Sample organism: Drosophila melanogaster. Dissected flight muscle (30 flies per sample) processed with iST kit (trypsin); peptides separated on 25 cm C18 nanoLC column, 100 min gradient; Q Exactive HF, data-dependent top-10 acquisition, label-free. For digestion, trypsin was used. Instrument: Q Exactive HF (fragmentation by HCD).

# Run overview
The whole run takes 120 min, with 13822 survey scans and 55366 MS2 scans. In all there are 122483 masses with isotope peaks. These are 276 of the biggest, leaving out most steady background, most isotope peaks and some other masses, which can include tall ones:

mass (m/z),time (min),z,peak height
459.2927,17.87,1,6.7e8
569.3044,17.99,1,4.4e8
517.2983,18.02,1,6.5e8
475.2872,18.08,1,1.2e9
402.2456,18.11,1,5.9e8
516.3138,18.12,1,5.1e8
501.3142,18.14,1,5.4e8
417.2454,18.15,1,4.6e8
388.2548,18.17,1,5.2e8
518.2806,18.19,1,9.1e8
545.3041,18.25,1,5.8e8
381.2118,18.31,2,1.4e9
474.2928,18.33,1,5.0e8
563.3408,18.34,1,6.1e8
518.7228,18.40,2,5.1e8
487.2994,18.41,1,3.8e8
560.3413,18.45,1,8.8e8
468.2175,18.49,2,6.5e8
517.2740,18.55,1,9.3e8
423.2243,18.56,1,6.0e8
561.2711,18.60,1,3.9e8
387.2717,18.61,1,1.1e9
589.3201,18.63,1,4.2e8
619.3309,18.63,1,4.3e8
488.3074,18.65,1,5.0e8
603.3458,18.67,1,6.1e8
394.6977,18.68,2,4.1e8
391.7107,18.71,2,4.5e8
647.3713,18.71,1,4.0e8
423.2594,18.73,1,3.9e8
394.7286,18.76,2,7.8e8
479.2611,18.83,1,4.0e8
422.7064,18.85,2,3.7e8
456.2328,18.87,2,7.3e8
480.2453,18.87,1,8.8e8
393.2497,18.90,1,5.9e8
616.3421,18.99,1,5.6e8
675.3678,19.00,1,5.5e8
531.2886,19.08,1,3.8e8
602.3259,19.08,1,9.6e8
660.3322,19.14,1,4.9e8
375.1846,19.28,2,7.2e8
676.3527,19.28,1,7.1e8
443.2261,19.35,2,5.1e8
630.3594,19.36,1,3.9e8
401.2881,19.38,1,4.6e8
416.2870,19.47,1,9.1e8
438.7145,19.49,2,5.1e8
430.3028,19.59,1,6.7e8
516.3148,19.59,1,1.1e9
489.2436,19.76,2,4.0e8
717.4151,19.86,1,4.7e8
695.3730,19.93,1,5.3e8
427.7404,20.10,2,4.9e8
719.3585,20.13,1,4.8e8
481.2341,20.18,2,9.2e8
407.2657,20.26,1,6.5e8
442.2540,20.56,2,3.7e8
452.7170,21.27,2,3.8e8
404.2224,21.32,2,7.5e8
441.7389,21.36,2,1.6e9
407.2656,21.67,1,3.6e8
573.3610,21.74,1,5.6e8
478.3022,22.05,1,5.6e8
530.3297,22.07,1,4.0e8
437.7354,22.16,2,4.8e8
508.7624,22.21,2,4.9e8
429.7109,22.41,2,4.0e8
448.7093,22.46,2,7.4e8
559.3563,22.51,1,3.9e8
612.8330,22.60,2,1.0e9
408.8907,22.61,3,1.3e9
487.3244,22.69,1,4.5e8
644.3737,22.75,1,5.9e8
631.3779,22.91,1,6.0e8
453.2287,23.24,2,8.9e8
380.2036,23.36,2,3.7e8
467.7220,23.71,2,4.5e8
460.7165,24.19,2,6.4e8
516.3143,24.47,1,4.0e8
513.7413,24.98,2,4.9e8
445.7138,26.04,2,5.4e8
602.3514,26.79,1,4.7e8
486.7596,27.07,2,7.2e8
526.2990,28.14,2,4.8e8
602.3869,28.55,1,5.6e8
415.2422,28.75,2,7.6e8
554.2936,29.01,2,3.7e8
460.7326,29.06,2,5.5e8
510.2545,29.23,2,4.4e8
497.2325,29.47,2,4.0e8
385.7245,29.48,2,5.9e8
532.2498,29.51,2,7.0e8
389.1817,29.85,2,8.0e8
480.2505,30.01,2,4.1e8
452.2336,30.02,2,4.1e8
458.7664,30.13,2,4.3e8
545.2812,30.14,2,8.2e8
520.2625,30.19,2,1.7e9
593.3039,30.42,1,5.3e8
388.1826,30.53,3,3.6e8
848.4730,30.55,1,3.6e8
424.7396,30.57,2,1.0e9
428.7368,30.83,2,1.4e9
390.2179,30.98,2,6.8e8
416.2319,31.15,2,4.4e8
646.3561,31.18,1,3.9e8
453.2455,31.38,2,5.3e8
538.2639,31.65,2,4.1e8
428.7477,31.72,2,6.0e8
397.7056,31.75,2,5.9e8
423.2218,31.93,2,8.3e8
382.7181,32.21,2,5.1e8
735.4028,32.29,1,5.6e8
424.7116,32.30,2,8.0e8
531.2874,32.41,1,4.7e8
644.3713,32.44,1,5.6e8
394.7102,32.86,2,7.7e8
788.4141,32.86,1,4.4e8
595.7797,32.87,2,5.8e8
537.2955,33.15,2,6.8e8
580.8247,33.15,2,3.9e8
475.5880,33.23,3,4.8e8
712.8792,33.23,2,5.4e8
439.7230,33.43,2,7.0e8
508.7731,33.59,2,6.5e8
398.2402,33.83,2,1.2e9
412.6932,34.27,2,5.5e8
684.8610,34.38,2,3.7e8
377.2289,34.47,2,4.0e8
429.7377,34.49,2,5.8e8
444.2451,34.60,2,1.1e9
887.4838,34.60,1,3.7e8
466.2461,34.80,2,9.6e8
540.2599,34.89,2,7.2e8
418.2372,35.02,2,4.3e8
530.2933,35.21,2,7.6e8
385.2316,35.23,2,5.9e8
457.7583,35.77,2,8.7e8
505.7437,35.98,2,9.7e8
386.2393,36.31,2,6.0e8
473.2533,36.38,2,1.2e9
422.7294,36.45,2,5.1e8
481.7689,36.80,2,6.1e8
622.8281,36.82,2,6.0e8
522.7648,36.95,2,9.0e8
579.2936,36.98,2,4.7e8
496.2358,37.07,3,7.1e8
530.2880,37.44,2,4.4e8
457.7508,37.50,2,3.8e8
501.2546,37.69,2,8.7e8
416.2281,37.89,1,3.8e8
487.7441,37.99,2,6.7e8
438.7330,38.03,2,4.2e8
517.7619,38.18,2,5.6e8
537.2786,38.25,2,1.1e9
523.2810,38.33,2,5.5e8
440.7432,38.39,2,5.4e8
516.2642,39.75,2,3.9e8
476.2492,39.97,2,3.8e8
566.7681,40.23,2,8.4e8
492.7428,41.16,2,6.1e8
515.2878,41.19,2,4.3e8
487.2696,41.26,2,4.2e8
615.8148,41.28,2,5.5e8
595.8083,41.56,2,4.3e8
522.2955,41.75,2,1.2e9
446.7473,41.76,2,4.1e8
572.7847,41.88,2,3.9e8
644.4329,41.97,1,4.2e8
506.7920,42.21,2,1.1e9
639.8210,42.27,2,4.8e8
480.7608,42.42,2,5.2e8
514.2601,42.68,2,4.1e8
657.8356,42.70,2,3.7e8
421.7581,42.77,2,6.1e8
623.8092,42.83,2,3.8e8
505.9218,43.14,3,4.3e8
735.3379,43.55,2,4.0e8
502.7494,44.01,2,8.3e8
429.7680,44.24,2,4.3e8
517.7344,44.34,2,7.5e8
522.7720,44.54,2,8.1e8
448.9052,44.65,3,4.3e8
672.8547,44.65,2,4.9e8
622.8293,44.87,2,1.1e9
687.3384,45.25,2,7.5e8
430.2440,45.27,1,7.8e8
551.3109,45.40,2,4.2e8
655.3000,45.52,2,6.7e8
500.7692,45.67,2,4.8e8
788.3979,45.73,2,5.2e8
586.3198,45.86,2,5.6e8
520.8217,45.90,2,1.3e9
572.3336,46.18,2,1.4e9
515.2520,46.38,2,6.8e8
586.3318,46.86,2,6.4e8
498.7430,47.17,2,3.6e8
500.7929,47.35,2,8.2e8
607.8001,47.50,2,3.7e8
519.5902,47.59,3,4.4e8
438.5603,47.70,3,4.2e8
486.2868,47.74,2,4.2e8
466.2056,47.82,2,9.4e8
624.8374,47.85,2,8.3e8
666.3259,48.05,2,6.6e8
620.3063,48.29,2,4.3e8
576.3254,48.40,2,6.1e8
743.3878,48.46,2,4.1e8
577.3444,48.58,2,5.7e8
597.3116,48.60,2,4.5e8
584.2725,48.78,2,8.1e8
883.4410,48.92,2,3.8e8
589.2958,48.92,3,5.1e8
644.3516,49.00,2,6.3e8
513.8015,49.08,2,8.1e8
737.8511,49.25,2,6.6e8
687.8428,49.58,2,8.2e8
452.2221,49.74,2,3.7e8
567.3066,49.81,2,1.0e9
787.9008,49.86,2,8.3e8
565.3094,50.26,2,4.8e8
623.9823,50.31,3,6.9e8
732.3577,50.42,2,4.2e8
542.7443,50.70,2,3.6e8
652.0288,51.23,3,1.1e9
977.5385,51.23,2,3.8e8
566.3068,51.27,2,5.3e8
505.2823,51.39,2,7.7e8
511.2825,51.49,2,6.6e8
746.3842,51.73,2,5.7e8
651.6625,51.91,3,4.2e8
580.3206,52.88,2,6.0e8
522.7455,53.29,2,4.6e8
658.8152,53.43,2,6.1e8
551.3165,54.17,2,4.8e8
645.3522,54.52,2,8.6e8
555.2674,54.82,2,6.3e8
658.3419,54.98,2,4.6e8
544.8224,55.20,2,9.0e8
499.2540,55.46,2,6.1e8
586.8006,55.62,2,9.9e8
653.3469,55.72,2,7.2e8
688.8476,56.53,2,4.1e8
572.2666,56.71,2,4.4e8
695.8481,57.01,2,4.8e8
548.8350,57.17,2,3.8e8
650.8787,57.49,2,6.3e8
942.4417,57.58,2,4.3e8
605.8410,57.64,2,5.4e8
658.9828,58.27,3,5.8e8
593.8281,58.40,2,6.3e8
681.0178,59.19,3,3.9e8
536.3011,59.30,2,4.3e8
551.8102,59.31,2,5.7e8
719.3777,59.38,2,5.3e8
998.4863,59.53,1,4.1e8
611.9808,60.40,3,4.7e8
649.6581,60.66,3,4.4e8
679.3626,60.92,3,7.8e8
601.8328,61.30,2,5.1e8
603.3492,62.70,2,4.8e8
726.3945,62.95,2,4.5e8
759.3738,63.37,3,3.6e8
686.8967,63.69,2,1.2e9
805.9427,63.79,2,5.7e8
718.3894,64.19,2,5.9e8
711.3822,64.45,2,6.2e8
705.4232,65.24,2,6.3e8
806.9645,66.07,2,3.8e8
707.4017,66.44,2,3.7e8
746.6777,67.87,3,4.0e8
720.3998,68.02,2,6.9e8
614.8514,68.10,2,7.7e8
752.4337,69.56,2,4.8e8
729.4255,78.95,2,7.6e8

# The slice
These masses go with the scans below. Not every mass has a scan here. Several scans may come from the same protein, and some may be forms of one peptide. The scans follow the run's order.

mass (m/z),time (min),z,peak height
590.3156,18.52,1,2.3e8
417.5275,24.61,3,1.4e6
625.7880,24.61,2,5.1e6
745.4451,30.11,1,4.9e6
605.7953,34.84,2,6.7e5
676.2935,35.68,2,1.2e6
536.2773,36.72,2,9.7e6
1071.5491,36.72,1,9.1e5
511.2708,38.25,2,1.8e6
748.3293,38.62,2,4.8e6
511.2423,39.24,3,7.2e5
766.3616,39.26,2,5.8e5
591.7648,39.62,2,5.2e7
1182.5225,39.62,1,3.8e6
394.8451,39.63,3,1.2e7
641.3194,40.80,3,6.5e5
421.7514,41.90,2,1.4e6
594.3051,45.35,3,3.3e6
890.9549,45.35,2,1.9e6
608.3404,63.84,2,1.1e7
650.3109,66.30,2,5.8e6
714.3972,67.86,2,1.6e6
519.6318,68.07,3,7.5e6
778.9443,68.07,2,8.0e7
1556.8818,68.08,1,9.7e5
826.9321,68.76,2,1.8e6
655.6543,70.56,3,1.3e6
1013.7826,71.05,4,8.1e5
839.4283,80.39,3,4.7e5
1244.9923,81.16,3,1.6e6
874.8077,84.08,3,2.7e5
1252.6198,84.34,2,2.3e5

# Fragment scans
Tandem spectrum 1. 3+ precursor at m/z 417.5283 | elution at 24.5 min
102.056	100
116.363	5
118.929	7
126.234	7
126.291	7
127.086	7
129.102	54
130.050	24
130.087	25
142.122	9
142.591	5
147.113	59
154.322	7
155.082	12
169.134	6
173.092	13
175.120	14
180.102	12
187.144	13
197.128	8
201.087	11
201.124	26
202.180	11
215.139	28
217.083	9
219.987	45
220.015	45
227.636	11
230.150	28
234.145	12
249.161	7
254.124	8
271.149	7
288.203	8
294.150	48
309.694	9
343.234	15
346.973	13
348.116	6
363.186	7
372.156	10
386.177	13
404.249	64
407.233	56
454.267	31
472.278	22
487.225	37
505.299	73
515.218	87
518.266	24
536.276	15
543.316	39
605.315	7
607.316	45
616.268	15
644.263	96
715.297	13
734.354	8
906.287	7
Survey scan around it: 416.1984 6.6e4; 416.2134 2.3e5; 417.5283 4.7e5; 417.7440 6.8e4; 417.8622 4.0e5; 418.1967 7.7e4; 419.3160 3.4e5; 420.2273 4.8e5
Peaks accounted for:
y1 +K	147.113
y2 +M[+15.9949]	294.150
y3 +L	407.233
y4 +E	536.276
y5 +A	607.316
b2 +NR	271.149
b3 +D	386.177
b4 +E	515.218
b5 +E	644.263
b6 +A	715.297
y1-H2O	129.102
y1-NH3	130.087
y2-CH4SO	230.150
y3-CH4SO	343.234
y4-CH4SO	472.278
y4-H2O	518.266
y5-CH4SO	543.316
b2-NH3	254.124
a4	487.225
a5	616.268
E immonium	102.056
Leading candidate: NRDEEAELM[+15.9949]K
Estimated confidence: 99%
Next best: nothing close

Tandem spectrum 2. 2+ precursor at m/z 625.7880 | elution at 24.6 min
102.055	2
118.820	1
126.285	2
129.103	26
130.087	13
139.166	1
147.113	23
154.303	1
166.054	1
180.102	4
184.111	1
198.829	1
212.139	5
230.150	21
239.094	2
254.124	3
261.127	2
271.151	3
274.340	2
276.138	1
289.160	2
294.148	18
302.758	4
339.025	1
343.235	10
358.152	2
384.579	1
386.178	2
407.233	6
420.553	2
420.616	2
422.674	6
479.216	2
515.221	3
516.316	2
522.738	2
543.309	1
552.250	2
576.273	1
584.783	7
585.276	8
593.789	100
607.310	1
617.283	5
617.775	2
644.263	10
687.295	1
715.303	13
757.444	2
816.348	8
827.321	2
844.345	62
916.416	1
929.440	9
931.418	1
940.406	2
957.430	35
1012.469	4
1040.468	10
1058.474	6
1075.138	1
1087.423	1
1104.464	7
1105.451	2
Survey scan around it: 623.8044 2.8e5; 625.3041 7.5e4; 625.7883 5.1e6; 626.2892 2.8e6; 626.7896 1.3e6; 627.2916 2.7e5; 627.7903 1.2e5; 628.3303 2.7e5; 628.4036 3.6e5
Same neutral mass as scan 1, at another charge and at about the same time. The peaks in common include scan 1's b3, b4, b5, b6, y1, y2, y3 and y5.
Peaks accounted for:
y1 +K	147.113
y2 +M[+15.9949]	294.148
y3 +L	407.233
y5 +AE	607.310
b2 +NR	271.151
b3 +D	386.178
b4 +E	515.221
b5 +E	644.263
b6 +A	715.303
b6++	358.152
b7 +E	844.345
b7++	422.674
b8 +L	957.430
b8++	479.216
b9 +M[+15.9949]	1104.464
y1-H2O	129.103
y1-NH3	130.087
y2-CH4SO	230.150
y2-H2O	276.138
y3-CH4SO	343.235
b2-NH3	254.124
b7-NH3	827.321
b8-NH3	940.406
b9-CH4SO	1040.468
a7	816.348
parent-CH4SO++	593.789
int. LM[+15.9949]	261.127
E immonium	102.055
Leading candidate: NRDEEAELM[+15.9949]K
Estimated confidence: 99%
Next best: nothing close

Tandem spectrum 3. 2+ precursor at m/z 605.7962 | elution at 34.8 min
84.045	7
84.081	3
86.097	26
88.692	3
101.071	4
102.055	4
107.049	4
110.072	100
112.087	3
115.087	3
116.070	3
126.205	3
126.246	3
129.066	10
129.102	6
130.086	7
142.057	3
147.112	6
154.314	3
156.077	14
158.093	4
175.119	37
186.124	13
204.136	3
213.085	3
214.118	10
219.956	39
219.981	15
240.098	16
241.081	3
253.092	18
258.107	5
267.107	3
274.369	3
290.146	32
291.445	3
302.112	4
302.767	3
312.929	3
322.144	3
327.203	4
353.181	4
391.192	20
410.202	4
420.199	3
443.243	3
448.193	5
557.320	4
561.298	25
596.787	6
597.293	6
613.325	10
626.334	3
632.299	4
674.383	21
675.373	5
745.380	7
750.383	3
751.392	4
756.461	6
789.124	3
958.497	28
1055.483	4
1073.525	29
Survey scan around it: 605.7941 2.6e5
Peaks accounted for: -
Leading candidate: unknown

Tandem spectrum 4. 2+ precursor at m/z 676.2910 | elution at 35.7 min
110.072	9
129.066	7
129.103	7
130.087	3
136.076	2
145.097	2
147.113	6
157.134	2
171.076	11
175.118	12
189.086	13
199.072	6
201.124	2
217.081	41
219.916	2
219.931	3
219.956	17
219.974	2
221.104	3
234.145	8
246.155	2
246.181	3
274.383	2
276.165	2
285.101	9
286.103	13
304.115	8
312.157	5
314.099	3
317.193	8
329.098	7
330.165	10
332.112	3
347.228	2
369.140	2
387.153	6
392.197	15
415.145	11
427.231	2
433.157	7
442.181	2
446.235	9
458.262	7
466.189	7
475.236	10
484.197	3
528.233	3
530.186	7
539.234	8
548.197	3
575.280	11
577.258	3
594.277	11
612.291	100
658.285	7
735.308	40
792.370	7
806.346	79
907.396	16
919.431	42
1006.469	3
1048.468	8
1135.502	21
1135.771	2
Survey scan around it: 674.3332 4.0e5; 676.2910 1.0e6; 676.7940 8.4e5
Peaks accounted for:
y1 +R	175.118
y2 +A	246.155
y3 +A	317.193
y4 +E	446.235
y5 +E	575.280
y6 +C[+57.0215]	735.308
y7 +A	806.346
y8 +L	919.431
y9 +E	1048.468
y10 +S	1135.502
b2 +TD	217.081
b3 +S	304.115
b4 +E	433.157
b2-H2O	199.072
b3-H2O	286.103
b4-H2O	415.145
b5-H2O	528.233
a2	189.086
int. SEL-H2O	312.157
int. SEL	330.165
Leading candidate: TDSELAC[+57.0215]EEAAR
Estimated confidence: 99%
Next best: nothing close

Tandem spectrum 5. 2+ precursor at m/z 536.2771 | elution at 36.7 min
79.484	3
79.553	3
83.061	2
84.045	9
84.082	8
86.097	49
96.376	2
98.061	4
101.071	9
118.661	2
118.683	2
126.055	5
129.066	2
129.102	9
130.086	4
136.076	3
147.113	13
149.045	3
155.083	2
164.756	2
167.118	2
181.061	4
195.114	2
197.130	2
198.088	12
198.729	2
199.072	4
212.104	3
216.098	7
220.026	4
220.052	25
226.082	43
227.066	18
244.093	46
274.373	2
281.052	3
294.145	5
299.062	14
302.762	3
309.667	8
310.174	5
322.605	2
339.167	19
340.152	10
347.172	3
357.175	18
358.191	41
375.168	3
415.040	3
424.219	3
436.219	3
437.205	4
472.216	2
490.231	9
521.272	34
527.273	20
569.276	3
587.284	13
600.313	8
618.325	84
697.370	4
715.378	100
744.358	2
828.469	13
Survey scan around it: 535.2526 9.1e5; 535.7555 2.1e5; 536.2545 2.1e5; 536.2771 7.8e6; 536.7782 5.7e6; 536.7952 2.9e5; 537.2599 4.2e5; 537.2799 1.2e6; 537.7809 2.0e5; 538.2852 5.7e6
Peaks accounted for:
y1 +K	147.113
y2 +Y	310.174
y4 +GG	424.219
y5 +P	521.272
y6 +P	618.325
y6++	309.667
y7 +P	715.378
y7++	358.191
y8 +L	828.469
b2 +QD	244.093
b3 +L	357.175
y1-H2O	129.102
y1-NH3	130.086
b2-H2O	226.082
b2-NH3	227.066
b3-H2O	339.167
b3-NH3	340.152
b4-H2O	436.219
b4-NH3	437.205
a1	101.071
a2	216.098
parent-H2O++	527.273
int. PG	155.083
int. PP-CO	167.118
int. PP	195.114
int. PGG	212.104
int. PGGY	375.168
int. PPGGY	472.216
int. PPPGGY	569.276
Q-NH3 immonium	84.045
K-NH3 immonium	84.082
L/I immonium	86.097
Y immonium	136.076
Leading candidate: QDLPPPGGYK
Estimated confidence: 99%
Next best: nothing close

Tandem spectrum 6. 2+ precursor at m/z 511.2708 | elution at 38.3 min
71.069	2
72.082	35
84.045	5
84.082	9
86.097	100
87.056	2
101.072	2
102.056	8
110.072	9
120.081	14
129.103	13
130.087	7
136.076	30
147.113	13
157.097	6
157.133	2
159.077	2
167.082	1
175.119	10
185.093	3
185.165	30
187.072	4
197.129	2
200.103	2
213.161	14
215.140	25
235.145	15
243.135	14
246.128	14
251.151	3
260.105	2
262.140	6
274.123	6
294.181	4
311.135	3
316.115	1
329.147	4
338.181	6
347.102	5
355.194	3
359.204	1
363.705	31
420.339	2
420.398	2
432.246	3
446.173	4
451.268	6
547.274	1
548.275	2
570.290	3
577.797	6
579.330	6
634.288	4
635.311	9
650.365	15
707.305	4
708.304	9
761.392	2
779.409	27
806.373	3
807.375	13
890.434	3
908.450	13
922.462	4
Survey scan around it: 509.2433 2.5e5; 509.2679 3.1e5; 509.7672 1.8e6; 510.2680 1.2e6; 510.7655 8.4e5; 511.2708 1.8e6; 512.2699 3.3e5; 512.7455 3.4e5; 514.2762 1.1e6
Peaks accounted for:
y1 +R	175.119
y2 +Y	338.181
y3 +I	451.268
y4 +Q	579.330
y5 +A	650.365
y6 +E	779.409
y7 +E	908.450
b2 +IE	243.135
y6-H2O	761.392
y7-H2O	890.434
a2	215.140
int. AQ	200.103
int. EAQ-H2O	311.135
int. EAQ	329.147
E-H2O immonium	84.045
L/I immonium	86.097
Q immonium	101.072
E immonium	102.056
Y immonium	136.076
Leading candidate: IEEAQIYR
Estimated confidence: 99%
Next best: nothing close
Looks chimeric with: VLVC[+57.0215]DAVDK (2+), giving y1 147.113, b2 213.161, y2 262.140, y4 432.246, y5 547.274, y6 707.305, y7 806.373

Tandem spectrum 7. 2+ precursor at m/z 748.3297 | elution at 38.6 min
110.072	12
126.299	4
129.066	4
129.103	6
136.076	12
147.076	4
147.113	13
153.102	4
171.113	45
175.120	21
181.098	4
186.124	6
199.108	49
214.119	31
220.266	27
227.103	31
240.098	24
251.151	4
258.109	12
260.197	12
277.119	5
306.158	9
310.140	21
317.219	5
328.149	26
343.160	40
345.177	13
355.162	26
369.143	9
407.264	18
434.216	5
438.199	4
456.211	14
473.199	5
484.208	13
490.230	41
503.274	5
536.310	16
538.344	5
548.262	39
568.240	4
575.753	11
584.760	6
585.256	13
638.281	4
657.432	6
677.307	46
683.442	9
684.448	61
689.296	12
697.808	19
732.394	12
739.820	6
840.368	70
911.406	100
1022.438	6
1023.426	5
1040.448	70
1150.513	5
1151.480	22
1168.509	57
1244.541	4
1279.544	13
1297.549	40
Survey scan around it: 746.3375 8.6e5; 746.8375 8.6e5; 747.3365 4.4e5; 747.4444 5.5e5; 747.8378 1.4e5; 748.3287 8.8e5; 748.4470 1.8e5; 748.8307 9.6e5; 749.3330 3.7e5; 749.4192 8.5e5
Peaks accounted for:
y1 +R	175.120
y2 +M	306.158
y3 +Q	434.216
y4 +N	548.262
y5 +E	677.307
y6 +Y	840.368
y7 +A	911.406
y8 +E	1040.448
y9 +Q	1168.509
y9++	584.760
y10 +E	1297.549
y11++ +P	697.808
b2 +TP	199.108
b3 +E	328.149
b4 +Q	456.211
b5 +E	585.256
y8-H2O	1022.438
y8-NH3	1023.426
y9-NH3	1151.480
y9-H2O++	575.753
y10-H2O	1279.544
y11-NH3++	689.296
b2-H2O	181.098
b3-H2O	310.140
b4-H2O	438.199
b6-H2O	638.281
a2	171.113
parent-NH3++	739.820
int. PE	227.103
int. EQ-H2O	240.098
int. EQ	258.109
int. PEQ	355.162
int. PEQE	484.208
Y immonium	136.076
Leading candidate: TPEQEAYENQMR
Estimated confidence: 99%
Next best: nothing close

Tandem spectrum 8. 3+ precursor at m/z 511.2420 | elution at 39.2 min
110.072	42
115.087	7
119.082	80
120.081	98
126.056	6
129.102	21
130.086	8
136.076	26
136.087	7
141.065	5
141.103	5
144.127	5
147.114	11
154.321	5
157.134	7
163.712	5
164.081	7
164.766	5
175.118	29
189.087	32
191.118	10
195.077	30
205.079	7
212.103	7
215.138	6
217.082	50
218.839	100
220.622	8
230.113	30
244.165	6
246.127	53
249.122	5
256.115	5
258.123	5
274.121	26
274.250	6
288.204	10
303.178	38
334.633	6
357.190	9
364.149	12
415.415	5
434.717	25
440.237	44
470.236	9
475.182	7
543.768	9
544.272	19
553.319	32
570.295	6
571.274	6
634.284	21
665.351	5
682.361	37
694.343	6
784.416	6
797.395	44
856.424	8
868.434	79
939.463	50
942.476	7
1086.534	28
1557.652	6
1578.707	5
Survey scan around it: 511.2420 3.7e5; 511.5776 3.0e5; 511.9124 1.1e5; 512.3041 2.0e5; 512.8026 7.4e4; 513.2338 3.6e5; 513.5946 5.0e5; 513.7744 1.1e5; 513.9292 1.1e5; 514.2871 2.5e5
Peaks accounted for:
y1 +R	175.118
y2 +Q	303.178
y3 +H	440.237
y3++	220.622
y4 +L	553.319
y5 +E	682.361
y6 +D	797.395
y7 +A	868.434
y7++	434.717
y8 +A	939.463
y8++	470.236
y9 +F	1086.534
y9++	543.768
b2 +TQ	230.113
b2-H2O	212.103
int. SE-CO	189.087
int. SE	217.082
int. SEF	364.149
H immonium	110.072
F immonium	120.081
Leading candidate: TQSEFAADELHQR
Estimated confidence: 99%
Next best: nothing close

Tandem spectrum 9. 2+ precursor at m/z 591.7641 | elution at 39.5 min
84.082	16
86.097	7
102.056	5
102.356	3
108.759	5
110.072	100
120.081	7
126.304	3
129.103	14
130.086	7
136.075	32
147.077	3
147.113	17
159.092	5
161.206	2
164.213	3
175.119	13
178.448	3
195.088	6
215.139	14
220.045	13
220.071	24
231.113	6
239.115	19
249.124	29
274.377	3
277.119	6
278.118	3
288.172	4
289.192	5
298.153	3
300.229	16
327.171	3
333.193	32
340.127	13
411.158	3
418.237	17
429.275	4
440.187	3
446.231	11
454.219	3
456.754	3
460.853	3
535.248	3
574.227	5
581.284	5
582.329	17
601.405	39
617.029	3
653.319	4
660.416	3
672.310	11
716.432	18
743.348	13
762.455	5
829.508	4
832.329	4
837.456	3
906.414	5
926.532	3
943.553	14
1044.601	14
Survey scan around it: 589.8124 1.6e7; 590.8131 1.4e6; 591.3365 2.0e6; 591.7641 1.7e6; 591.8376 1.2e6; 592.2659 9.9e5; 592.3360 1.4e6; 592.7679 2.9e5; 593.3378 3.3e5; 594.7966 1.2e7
Peaks accounted for:
y1 +K	147.113
y2 +W	333.193
y4 +SD	535.248
y5 +H	672.310
y6 +A	743.348
y7 +Y	906.414
b2 +EF	277.119
b3 +Y	440.187
y1-H2O	129.103
y1-NH3	130.086
b7-H2O	832.329
a1	102.056
a2	249.124
int. HSD	340.127
K-NH3 immonium	84.082
H immonium	110.072
F immonium	120.081
Y immonium	136.075
W immonium	159.092
Leading candidate: EFYAHSDWK
Estimated confidence: 99%
Next best: nothing close

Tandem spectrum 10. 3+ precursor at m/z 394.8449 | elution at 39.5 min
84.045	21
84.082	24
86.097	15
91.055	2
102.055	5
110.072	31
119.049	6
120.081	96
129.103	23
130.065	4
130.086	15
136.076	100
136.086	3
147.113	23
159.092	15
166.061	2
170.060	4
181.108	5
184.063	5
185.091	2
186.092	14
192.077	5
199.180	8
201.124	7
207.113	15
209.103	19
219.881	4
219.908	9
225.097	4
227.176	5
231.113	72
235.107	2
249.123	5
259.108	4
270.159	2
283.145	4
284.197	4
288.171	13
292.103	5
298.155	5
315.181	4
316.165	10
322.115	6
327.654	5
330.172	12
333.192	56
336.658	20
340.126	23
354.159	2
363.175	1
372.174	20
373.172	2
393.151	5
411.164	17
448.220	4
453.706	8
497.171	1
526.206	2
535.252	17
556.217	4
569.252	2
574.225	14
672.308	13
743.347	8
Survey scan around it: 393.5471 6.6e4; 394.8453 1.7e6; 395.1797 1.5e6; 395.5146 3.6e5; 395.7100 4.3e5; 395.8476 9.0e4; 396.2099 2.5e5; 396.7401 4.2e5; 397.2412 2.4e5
Same neutral mass as scan 9, in a different charge state and at about the same time. Shared peaks include that scan's y1, y2, y4, y5 and y6.
Peaks accounted for:
y1 +K	147.113
y2 +W	333.192
y3 +D	448.220
y4 +S	535.252
y5 +H	672.308
y5++	336.658
y6 +A	743.347
y6++	372.174
y7++ +Y	453.706
y1-H2O	129.103
y1-NH3	130.086
y2-H2O	315.181
y2-NH3	316.165
y5-H2O++	327.654
y6-H2O++	363.175
b2-H2O	259.108
a1	102.055
a2	249.123
int. AH-CO	181.108
int. YA-CO	207.113
int. AH	209.103
int. HS	225.097
int. YA	235.107
int. HSD-H2O	322.115
int. HSD	340.126
int. AHSD	411.164
int. HSDW	526.206
E-H2O immonium	84.045
K-NH3 immonium	84.082
H immonium	110.072
F immonium	120.081
Y immonium	136.076
W immonium	159.092
Leading candidate: EFYAHSDWK
Estimated confidence: 99%
Next best: nothing close

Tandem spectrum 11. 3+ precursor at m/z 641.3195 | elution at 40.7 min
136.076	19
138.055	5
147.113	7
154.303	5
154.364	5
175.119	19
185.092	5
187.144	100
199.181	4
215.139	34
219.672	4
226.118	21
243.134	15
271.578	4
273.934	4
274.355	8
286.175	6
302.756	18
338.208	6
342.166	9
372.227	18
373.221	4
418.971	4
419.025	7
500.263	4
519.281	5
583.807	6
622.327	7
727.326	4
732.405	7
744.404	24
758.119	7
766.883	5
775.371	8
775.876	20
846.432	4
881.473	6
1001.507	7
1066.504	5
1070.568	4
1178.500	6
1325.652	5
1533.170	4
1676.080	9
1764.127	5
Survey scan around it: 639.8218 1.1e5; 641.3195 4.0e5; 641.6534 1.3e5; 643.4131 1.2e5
Peaks accounted for:
y1 +K	147.113
y3 +PQ	372.227
y6 +PQF	744.404
y7 +H	881.473
y13++	775.371
b2 +TL	215.139
b3 +A	286.175
b14++	775.876
a2	187.144
int. SP	185.092
int. PQ	226.118
Leading candidate: TLASPQQEEGHPQFPQK
Estimated confidence: 90%
Next best: nothing close

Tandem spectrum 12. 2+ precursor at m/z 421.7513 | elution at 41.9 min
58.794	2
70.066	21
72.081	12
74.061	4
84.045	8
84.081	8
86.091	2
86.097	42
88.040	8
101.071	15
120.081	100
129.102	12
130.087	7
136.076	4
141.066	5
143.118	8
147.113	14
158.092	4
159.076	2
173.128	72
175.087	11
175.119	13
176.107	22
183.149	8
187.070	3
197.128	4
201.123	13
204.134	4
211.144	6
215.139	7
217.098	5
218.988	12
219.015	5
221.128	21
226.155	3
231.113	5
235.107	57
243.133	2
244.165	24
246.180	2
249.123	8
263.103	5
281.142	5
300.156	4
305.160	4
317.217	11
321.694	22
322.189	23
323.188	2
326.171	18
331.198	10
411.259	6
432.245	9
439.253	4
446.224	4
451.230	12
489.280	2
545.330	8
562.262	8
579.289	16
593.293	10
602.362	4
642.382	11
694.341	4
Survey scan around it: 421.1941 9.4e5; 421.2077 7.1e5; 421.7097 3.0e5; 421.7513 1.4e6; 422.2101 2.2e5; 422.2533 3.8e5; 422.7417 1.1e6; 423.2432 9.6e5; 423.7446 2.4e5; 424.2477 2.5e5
Peaks accounted for:
y1 +K	147.113
y2 +G	204.134
y3 +I	317.217
y4 +D	432.245
y5 +L	545.330
y6 +P	642.382
y6++	321.694
b2 +TV	201.123
b4 +PL	411.259
y1-H2O	129.102
y1-NH3	130.087
a1	74.061
a2	173.128
int. PLD	326.171
int. PLDI	439.253
P immonium	70.066
V immonium	72.081
K-NH3 immonium	84.081
L/I immonium	86.097
D immonium	88.040
Leading candidate: TVPLDIGK
Estimated confidence: 90%
Next best: nothing close
Looks chimeric with: FTFDSPK (2+), giving y2 244.165, b2 249.123, y3 331.198, y4 446.224, y5 593.293, y6 694.341

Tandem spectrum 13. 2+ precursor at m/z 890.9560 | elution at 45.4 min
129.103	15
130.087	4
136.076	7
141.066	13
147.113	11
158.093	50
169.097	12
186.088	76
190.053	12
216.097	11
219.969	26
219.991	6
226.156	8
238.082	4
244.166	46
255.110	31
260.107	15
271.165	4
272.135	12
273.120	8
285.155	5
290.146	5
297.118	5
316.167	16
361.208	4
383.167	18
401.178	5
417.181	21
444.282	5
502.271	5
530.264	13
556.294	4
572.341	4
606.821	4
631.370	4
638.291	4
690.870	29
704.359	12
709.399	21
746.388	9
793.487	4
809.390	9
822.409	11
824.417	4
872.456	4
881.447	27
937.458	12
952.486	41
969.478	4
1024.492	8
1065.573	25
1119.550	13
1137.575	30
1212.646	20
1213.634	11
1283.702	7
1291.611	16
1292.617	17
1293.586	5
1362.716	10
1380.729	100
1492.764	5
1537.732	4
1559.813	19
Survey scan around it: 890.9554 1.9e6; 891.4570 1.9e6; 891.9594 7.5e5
Peaks accounted for:
y1 +K	147.113
y2 +P	244.166
y4 +SL	444.282
y5 +Q	572.341
y6 +H	709.399
y8 +GD	881.447
y9 +A	952.486
y10 +L	1065.573
y11 +F	1212.646
y11++	606.821
y13 +PA	1380.729
y13++	690.870
b2 +NA	186.088
b3 +S	273.120
b4 +Q	401.178
b15	1537.732
y1-H2O	129.103
y1-NH3	130.087
y2-H2O	226.156
y13-H2O	1362.716
y14-NH3++	746.388
b3-H2O	255.110
b4-H2O	383.167
b16-NH3++	809.390
a2	158.093
int. PA	169.097
int. SQ	216.097
int. PAF	316.167
Leading candidate: NASQPAFLAGDHQSLPK
Estimated confidence: 99%
Next best: nothing close

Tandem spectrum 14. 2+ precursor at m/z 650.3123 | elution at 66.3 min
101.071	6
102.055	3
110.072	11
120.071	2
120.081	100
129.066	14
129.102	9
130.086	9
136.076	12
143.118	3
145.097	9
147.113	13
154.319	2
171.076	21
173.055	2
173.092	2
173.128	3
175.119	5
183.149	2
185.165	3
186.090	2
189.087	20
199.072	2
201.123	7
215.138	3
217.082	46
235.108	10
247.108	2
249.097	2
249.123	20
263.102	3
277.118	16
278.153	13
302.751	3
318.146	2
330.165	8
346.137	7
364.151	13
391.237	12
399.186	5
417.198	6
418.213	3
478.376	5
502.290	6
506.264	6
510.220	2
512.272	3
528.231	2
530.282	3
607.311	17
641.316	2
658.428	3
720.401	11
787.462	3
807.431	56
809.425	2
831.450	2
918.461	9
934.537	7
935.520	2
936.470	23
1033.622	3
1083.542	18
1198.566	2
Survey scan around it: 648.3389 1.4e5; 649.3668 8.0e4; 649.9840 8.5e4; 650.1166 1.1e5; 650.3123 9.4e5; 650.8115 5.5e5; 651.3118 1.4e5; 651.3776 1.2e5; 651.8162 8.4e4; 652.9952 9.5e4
Peaks accounted for:
y1 +K	147.113
y2 +M	278.153
y3 +L	391.237
y4 +D	506.264
y5 +T	607.311
y6 +L	720.401
y7 +S	807.431
y8 +E	936.470
y9 +F	1083.542
y10 +D	1198.566
b2 +TD	217.082
b3 +F	364.151
y1-H2O	129.102
y1-NH3	130.086
y8-H2O	918.461
b2-H2O	199.072
b3-H2O	346.137
a2	189.087
int. SL-CO	173.128
int. SL	201.123
int. LT	215.138
int. DF-CO	235.108
int. FE-CO	249.123
int. DF	263.102
int. FE	277.118
int. ESL	330.165
int. SLTD	417.198
E immonium	102.055
F immonium	120.081
Leading candidate: TDFESLTDLMK
Estimated confidence: 99%
Next best: nothing close

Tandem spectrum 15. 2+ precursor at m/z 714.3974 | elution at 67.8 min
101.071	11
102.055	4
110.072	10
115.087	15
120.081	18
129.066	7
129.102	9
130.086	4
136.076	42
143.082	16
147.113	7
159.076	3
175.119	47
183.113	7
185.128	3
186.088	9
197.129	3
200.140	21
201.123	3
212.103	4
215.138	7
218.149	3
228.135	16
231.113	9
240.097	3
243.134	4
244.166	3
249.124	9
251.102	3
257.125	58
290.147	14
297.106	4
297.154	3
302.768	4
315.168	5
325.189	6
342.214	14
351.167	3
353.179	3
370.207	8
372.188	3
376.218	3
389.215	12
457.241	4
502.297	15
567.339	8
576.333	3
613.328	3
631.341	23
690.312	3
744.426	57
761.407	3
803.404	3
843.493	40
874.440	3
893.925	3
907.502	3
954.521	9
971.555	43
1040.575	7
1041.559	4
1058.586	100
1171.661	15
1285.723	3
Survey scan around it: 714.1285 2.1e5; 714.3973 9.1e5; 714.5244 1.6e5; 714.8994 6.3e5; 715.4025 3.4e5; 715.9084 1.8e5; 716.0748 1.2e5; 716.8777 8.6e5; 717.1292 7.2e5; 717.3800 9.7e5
Peaks accounted for:
y1 +R	175.119
y2 +D	290.147
y3 +V	389.215
y4 +L	502.297
y5 +E	631.341
y6 +I	744.426
y7 +V	843.493
y8 +Q	971.555
y9 +S	1058.586
y10 +L	1171.661
y11 +N	1285.723
b2 +AA	143.082
b3 +N	257.125
b4 +L	370.207
b5 +S	457.241
y3-NH3	372.188
y5-H2O	613.328
y8-NH3	954.521
y9-H2O	1040.575
y9-NH3	1041.559
b3-NH3	240.097
b4-NH3	353.179
a2	115.087
a4	342.214
int. LS-H2O	183.113
int. AN	186.088
int. NL-CO	200.140
int. LS	201.123
int. IE-CO	215.138
int. NL	228.135
int. IE	243.134
int. NLS-H2O	297.154
int. NLS	315.168
Q immonium	101.071
E immonium	102.055
Leading candidate: AANLSQVIELVDR
Estimated confidence: 99%
Next best: nothing close

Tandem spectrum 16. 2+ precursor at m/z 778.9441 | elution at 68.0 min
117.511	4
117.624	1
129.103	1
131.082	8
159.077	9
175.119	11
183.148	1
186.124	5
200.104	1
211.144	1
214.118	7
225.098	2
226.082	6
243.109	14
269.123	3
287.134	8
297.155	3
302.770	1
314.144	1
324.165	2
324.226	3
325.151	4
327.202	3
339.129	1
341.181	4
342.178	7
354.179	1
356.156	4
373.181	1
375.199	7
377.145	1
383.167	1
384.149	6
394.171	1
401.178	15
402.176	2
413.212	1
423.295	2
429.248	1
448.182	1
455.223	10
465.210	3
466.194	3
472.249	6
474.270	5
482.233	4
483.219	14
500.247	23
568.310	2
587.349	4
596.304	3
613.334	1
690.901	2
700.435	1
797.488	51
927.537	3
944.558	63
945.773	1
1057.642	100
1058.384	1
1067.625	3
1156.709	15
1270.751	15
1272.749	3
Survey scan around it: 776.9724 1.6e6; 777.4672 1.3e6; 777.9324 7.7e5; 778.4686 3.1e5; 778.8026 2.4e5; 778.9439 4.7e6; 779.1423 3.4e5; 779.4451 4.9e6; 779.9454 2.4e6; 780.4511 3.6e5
Peaks accounted for:
y1 +R	175.119
y3 +AE	375.199
y4 +V	474.270
y5 +L	587.349
y6 +I	700.435
y7 +P	797.488
y8 +F	944.558
y9 +I	1057.642
y10 +V	1156.709
y11 +N	1270.751
b2 +SA	159.077
b3 +Q	287.134
b4 +N	401.178
b5 +V	500.247
b6 +I	613.334
y8-NH3	927.537
y12-H2O++	690.901
b3-H2O	269.123
b4-H2O	383.167
b4-NH3	384.149
b5-H2O	482.233
b5-NH3	483.219
b6-NH3	596.304
a2	131.082
a4	373.181
a5	472.249
int. PI-CO	183.148
int. NV-CO	186.124
int. AQ	200.104
int. PI	211.144
int. NV	214.118
int. QN	243.109
int. AQN	314.144
int. PIL	324.226
int. NVI	327.202
int. QNV	342.178
int. AQNV	413.212
int. PILV	423.295
Leading candidate: SAQNVIFPILVAER
Estimated confidence: 99%
Next best: nothing close

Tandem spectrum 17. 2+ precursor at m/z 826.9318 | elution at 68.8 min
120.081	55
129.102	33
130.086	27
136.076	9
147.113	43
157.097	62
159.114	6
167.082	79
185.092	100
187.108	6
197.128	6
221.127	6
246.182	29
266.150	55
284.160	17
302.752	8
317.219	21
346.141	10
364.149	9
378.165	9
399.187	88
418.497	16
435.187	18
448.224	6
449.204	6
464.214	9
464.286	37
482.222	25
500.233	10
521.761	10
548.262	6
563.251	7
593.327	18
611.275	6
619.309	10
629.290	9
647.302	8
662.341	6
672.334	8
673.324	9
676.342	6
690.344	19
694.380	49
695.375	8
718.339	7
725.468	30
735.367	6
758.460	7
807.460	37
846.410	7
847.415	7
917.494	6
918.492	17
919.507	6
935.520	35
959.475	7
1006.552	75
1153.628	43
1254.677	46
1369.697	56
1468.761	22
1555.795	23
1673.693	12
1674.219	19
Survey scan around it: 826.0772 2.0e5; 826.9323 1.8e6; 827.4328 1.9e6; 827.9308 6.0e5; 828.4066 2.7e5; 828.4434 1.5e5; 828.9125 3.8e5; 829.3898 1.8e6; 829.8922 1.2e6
Peaks accounted for:
y1 +K	147.113
y2 +V	246.182
y3 +A	317.219
y4 +F	464.286
y5 +E	593.327
y6 +T	694.380
y7 +I	807.460
y8 +Q	935.520
y9 +A	1006.552
y10 +F	1153.628
y11 +T	1254.677
y12 +D	1369.697
y13 +V	1468.761
y14 +S	1555.795
b2 +PS	185.092
b3 +V	284.160
b4 +D	399.187
b5 +T	500.233
b6 +F	647.302
b7 +A	718.339
b8 +Q	846.410
b9 +I	959.475
y1-H2O	129.102
y1-NH3	130.086
y8-H2O	917.494
y8-NH3	918.492
y12-H2O++	676.342
b2-H2O	167.082
b3-H2O	266.150
b5-H2O	482.222
b6-H2O	629.290
a2	157.097
a6	619.309
a7	690.344
int. SV-CO	159.114
int. SV	187.108
int. DTF-H2O	346.141
int. DTF	364.149
int. TEF	378.165
int. DTFA	435.187
int. TEFA	449.204
F immonium	120.081
b8 M+1	847.415
Leading candidate: PSVDTFAQITEFAVK
Estimated confidence: 99%
Next best: nothing close

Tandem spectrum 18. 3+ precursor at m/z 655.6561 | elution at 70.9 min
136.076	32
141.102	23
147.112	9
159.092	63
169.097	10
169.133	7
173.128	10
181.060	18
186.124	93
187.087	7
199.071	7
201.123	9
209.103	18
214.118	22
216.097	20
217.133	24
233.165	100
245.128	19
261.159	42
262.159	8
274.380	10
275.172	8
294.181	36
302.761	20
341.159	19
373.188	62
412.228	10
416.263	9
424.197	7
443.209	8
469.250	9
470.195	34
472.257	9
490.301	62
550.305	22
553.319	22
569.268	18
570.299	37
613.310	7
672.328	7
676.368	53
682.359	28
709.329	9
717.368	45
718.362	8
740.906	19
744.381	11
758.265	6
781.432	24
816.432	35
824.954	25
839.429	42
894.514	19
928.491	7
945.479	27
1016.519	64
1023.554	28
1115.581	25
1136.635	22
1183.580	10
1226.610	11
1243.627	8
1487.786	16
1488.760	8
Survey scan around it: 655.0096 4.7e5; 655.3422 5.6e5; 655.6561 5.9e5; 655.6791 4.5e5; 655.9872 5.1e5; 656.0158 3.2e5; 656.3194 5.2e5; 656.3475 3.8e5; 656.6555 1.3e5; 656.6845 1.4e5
Peaks accounted for:
y1 +K	147.112
y2 +F	294.181
y4 +PV	490.301
y6 +GE	676.368
y7 +Y	839.429
y10 +GTW	1183.580
b2 +NV	214.118
a2	186.124
int. PGW	341.159
int. PGWEV	569.268
Y immonium	136.076
W immonium	159.092
Leading candidate: NVPGWEVGTWYGEPVFK
Estimated confidence: 90%
Next best: nothing close

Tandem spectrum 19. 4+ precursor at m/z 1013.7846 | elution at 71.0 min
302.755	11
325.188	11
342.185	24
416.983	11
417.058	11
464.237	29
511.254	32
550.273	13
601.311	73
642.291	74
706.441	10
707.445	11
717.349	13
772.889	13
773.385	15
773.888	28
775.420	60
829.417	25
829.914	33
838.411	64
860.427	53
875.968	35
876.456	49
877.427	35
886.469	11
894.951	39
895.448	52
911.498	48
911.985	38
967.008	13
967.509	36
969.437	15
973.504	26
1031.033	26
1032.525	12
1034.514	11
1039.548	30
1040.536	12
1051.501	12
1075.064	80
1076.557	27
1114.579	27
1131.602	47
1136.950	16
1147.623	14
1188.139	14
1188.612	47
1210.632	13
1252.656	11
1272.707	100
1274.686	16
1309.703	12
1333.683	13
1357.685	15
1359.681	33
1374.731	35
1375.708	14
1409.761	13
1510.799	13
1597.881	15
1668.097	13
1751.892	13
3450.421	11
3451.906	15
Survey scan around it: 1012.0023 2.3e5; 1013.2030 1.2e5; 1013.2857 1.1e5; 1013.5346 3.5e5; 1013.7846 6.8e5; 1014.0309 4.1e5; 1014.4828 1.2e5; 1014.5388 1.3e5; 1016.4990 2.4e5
Peaks accounted for:
y4	464.237
y7 +PTI	775.420
y12	1272.707
y13 +H	1409.761
y18++	875.968
y19++ +A	911.498
y21++ +QQ	1039.548
y22++ +A	1075.064
y23++ +L	1131.602
y24++ +L	1188.139
y25++ +E	1252.656
y34+++	1136.950
y38+++	1274.686
b3 +MPL	342.185
b6 +NAD	642.291
b9 +PGV	895.448
b14++	717.349
b15++ +L	773.888
b16++ +E	838.411
b17++ +L	894.951
y20-NH3++	967.008
y21-NH3++	1031.033
b9-H2O	877.427
b16-H2O++	829.417
int. PLN	325.188
int. PLNAD	511.254
b16-H2O++ M+1	829.914
y20-NH3++ M+1	967.509
Leading candidate: MPLNADPGVHSSLNLELLAQQAGGGGLHPVSTLPTITESK at M+2
Estimated confidence: 90%
Next best: nothing close

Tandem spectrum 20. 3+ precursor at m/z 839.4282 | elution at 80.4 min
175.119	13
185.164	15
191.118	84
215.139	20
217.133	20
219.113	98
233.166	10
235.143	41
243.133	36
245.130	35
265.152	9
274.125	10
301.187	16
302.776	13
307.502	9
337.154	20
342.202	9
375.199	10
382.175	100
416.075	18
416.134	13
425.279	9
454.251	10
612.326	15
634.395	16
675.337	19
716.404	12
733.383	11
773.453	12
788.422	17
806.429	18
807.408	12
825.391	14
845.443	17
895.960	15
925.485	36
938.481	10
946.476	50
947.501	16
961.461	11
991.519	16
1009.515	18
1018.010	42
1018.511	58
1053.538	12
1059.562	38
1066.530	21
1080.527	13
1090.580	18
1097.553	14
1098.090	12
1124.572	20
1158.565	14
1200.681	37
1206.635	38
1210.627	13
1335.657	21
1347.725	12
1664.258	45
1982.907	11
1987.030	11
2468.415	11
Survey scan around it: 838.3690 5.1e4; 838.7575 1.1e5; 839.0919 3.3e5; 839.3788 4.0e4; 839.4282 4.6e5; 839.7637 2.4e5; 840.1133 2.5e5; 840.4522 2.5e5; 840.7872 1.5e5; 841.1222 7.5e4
Peaks accounted for:
y5	634.395
y7 +GD	806.429
y9 +QY	1097.553
y10 +I	1210.627
y11 +H	1347.725
y15++	895.960
y17++ +PF	1018.010
b2 +AF	219.113
b3 +Y	382.175
y7-H2O	788.422
y9-NH3	1080.527
y17-NH3++	1009.515
a2	191.118
int. FNL	375.199
y17++ M+1	1018.511
Leading candidate: AFYVPFLTDNHIQYGDFNLLK at M+1
Estimated confidence: 90%
Next best: nothing close

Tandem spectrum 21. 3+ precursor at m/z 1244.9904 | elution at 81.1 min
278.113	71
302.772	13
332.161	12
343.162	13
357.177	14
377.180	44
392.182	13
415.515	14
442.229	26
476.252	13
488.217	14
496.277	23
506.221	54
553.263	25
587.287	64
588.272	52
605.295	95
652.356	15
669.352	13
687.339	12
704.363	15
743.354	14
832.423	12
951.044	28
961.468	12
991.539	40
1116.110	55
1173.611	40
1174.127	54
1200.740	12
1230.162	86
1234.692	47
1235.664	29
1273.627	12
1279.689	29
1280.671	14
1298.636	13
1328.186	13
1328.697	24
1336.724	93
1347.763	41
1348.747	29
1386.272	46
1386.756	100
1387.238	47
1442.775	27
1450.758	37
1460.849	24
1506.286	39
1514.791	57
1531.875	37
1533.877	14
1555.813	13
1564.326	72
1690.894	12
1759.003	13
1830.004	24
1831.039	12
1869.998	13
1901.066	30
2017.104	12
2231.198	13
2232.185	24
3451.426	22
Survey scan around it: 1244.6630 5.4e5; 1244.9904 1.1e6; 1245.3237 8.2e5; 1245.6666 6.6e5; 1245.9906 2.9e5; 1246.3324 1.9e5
Peaks accounted for:
y4	496.277
y6 +GV	652.356
y9 +PEL	991.539
y11 +SR	1234.692
y12 +L	1347.763
y13 +L	1460.849
y14 +A	1531.875
y16 +NL	1759.003
y18 +AA	1901.066
y18++	951.044
y21 +SQD	2231.198
y21++	1116.110
y22++ +D	1173.611
y23++ +L	1230.162
y24++ +V	1279.689
y25++ +N	1336.724
y26++ +V	1386.272
y27++ +E	1450.758
y28++ +Q	1514.791
y29++ +V	1564.326
b3 +EVY	392.182
b4 +N	506.221
b5 +V	605.295
b6 +V	704.363
b7 +Q	832.423
b8 +E	961.468
b11 +VNV	1273.627
y25-NH3++	1328.186
y28-NH3++	1506.286
y29-NH3++	1555.813
b4-H2O	488.217
b5-H2O	587.287
b5-NH3	588.272
b6-NH3	687.339
int. YN	278.113
int. EVN	343.162
int. VQE	357.177
int. VYN	377.180
int. EVNV	442.229
int. VYNV	476.252
y25-NH3++ M+1	1328.697
y21 M+1	2232.185
Leading candidate: EVYNVVQEVNVLDSQDAANLALLSRPELGVTFTK at M+1
Estimated confidence: 99%
Next best: nothing close

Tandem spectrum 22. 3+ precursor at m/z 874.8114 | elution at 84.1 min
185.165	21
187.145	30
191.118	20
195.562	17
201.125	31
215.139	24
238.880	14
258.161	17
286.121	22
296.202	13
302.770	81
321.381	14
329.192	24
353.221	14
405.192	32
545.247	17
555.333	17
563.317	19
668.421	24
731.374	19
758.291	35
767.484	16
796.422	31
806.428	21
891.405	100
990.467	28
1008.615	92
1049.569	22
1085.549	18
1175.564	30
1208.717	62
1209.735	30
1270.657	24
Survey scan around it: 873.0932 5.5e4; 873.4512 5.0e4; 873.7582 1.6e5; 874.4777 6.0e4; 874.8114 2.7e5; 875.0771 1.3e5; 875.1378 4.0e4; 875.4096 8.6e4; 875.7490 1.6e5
Peaks accounted for:
y5	555.333
y6 +L	668.421
y7 +V	767.484
y10 +GAL	1008.615
y12 +SL	1208.717
b3 +FAW	405.192
a2	191.118
Leading candidate: FAWVTLTTNDTYSLGALVLAHSLK at M+1
Estimated confidence: 85%
Next best: nothing close

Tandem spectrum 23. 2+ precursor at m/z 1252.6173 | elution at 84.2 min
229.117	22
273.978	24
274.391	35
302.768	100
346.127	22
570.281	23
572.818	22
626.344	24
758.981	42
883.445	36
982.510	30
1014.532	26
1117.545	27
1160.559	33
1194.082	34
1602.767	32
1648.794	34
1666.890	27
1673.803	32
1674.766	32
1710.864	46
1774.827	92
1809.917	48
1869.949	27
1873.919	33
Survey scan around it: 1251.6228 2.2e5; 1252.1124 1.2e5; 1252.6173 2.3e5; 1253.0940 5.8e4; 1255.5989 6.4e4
Peaks accounted for: -
Leading candidate: none found

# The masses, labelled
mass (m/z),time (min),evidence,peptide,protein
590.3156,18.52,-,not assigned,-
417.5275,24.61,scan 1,NRDEEAELM[+15.9949]K,ND-B16.6
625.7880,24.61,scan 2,NRDEEAELM[+15.9949]K,ND-B16.6
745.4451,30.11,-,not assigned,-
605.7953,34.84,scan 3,not assigned,-
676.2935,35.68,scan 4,TDSELAC[+57.0215]EEAAR,GH22266p (Q9W0L6)
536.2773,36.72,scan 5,QDLPPPGGYK,ND-B16.6
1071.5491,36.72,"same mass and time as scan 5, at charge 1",QDLPPPGGYK,ND-B16.6
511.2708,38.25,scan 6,IEEAQIYR,NitFhit
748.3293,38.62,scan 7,TPEQEAYENQMR,Gyg
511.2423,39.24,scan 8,TQSEFAADELHQR,Gyg
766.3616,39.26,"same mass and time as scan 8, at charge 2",TQSEFAADELHQR,Gyg
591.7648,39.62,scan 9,EFYAHSDWK,ND-B16.6
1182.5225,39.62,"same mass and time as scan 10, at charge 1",EFYAHSDWK,ND-B16.6
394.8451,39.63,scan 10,EFYAHSDWK,ND-B16.6
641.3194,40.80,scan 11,TLASPQQEEGHPQFPQK,GH22266p (Q9W0L6)
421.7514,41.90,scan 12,TVPLDIGK,ScsbetaG
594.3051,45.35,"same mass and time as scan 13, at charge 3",NASQPAFLAGDHQSLPK,GH22266p (Q9W0L6)
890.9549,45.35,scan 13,NASQPAFLAGDHQSLPK,GH22266p (Q9W0L6)
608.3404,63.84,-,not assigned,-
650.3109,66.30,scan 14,TDFESLTDLMK,Transmembrane protein 242 (B8Q854)
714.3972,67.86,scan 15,AANLSQVIELVDR,NitFhit
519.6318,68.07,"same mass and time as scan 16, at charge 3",SAQNVIFPILVAER,ND-B16.6
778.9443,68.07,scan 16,SAQNVIFPILVAER,ND-B16.6
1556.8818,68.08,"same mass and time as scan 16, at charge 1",SAQNVIFPILVAER,ND-B16.6
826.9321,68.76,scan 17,PSVDTFAQITEFAVK,Gyg
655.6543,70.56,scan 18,NVPGWEVGTWYGEPVFK,ND-B16.6
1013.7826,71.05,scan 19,MPLNADPGVHSSLNLELLAQQAGGGGLHPVSTLPTITESK at M+2,GH22266p (Q9W0L6)
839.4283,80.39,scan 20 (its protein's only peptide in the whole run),AFYVPFLTDNHIQYGDFNLLK at M+1,Alg9 (rests on one peptide)
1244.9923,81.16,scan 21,EVYNVVQEVNVLDSQDAANLALLSRPELGVTFTK at M+1,Gyg
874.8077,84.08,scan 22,FAWVTLTTNDTYSLGALVLAHSLK at M+1,Gyg
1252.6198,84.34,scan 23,not assigned,-

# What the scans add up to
- Scans 1, 2, 5, 9, 10, 16 and 18: 5 peptides of NADH dehydrogenase [ubiquinone] 1 alpha subcomplex subunit 13 (ND-B16.6, Q9W402). These scans cover residues 12-21, 70-83, 94-120 and 134-142 of its 154 residues.
- Scans 4, 11, 13 and 19: 4 peptides of GH22266p (Dmel\CG13907, Q9W0L6). These scans cover residues 28-39, 304-343, 398-414 and 794-810 of its 816 residues.
- Scans 6 and 15: 2 peptides of Nitrilase and fragile histidine triad fusion protein NitFhit (NitFhit, O76464). These scans cover residues 47-59 and 446-453 of its 460 residues.
- Scans 7, 8, 17, 21 and 22: 5 peptides of glycogenin glucosyltransferase (Gyg, A0A0B4LFW5). These scans cover residues 4-27, 53-86, 141-155, 295-307 and 515-526 of its 699 residues.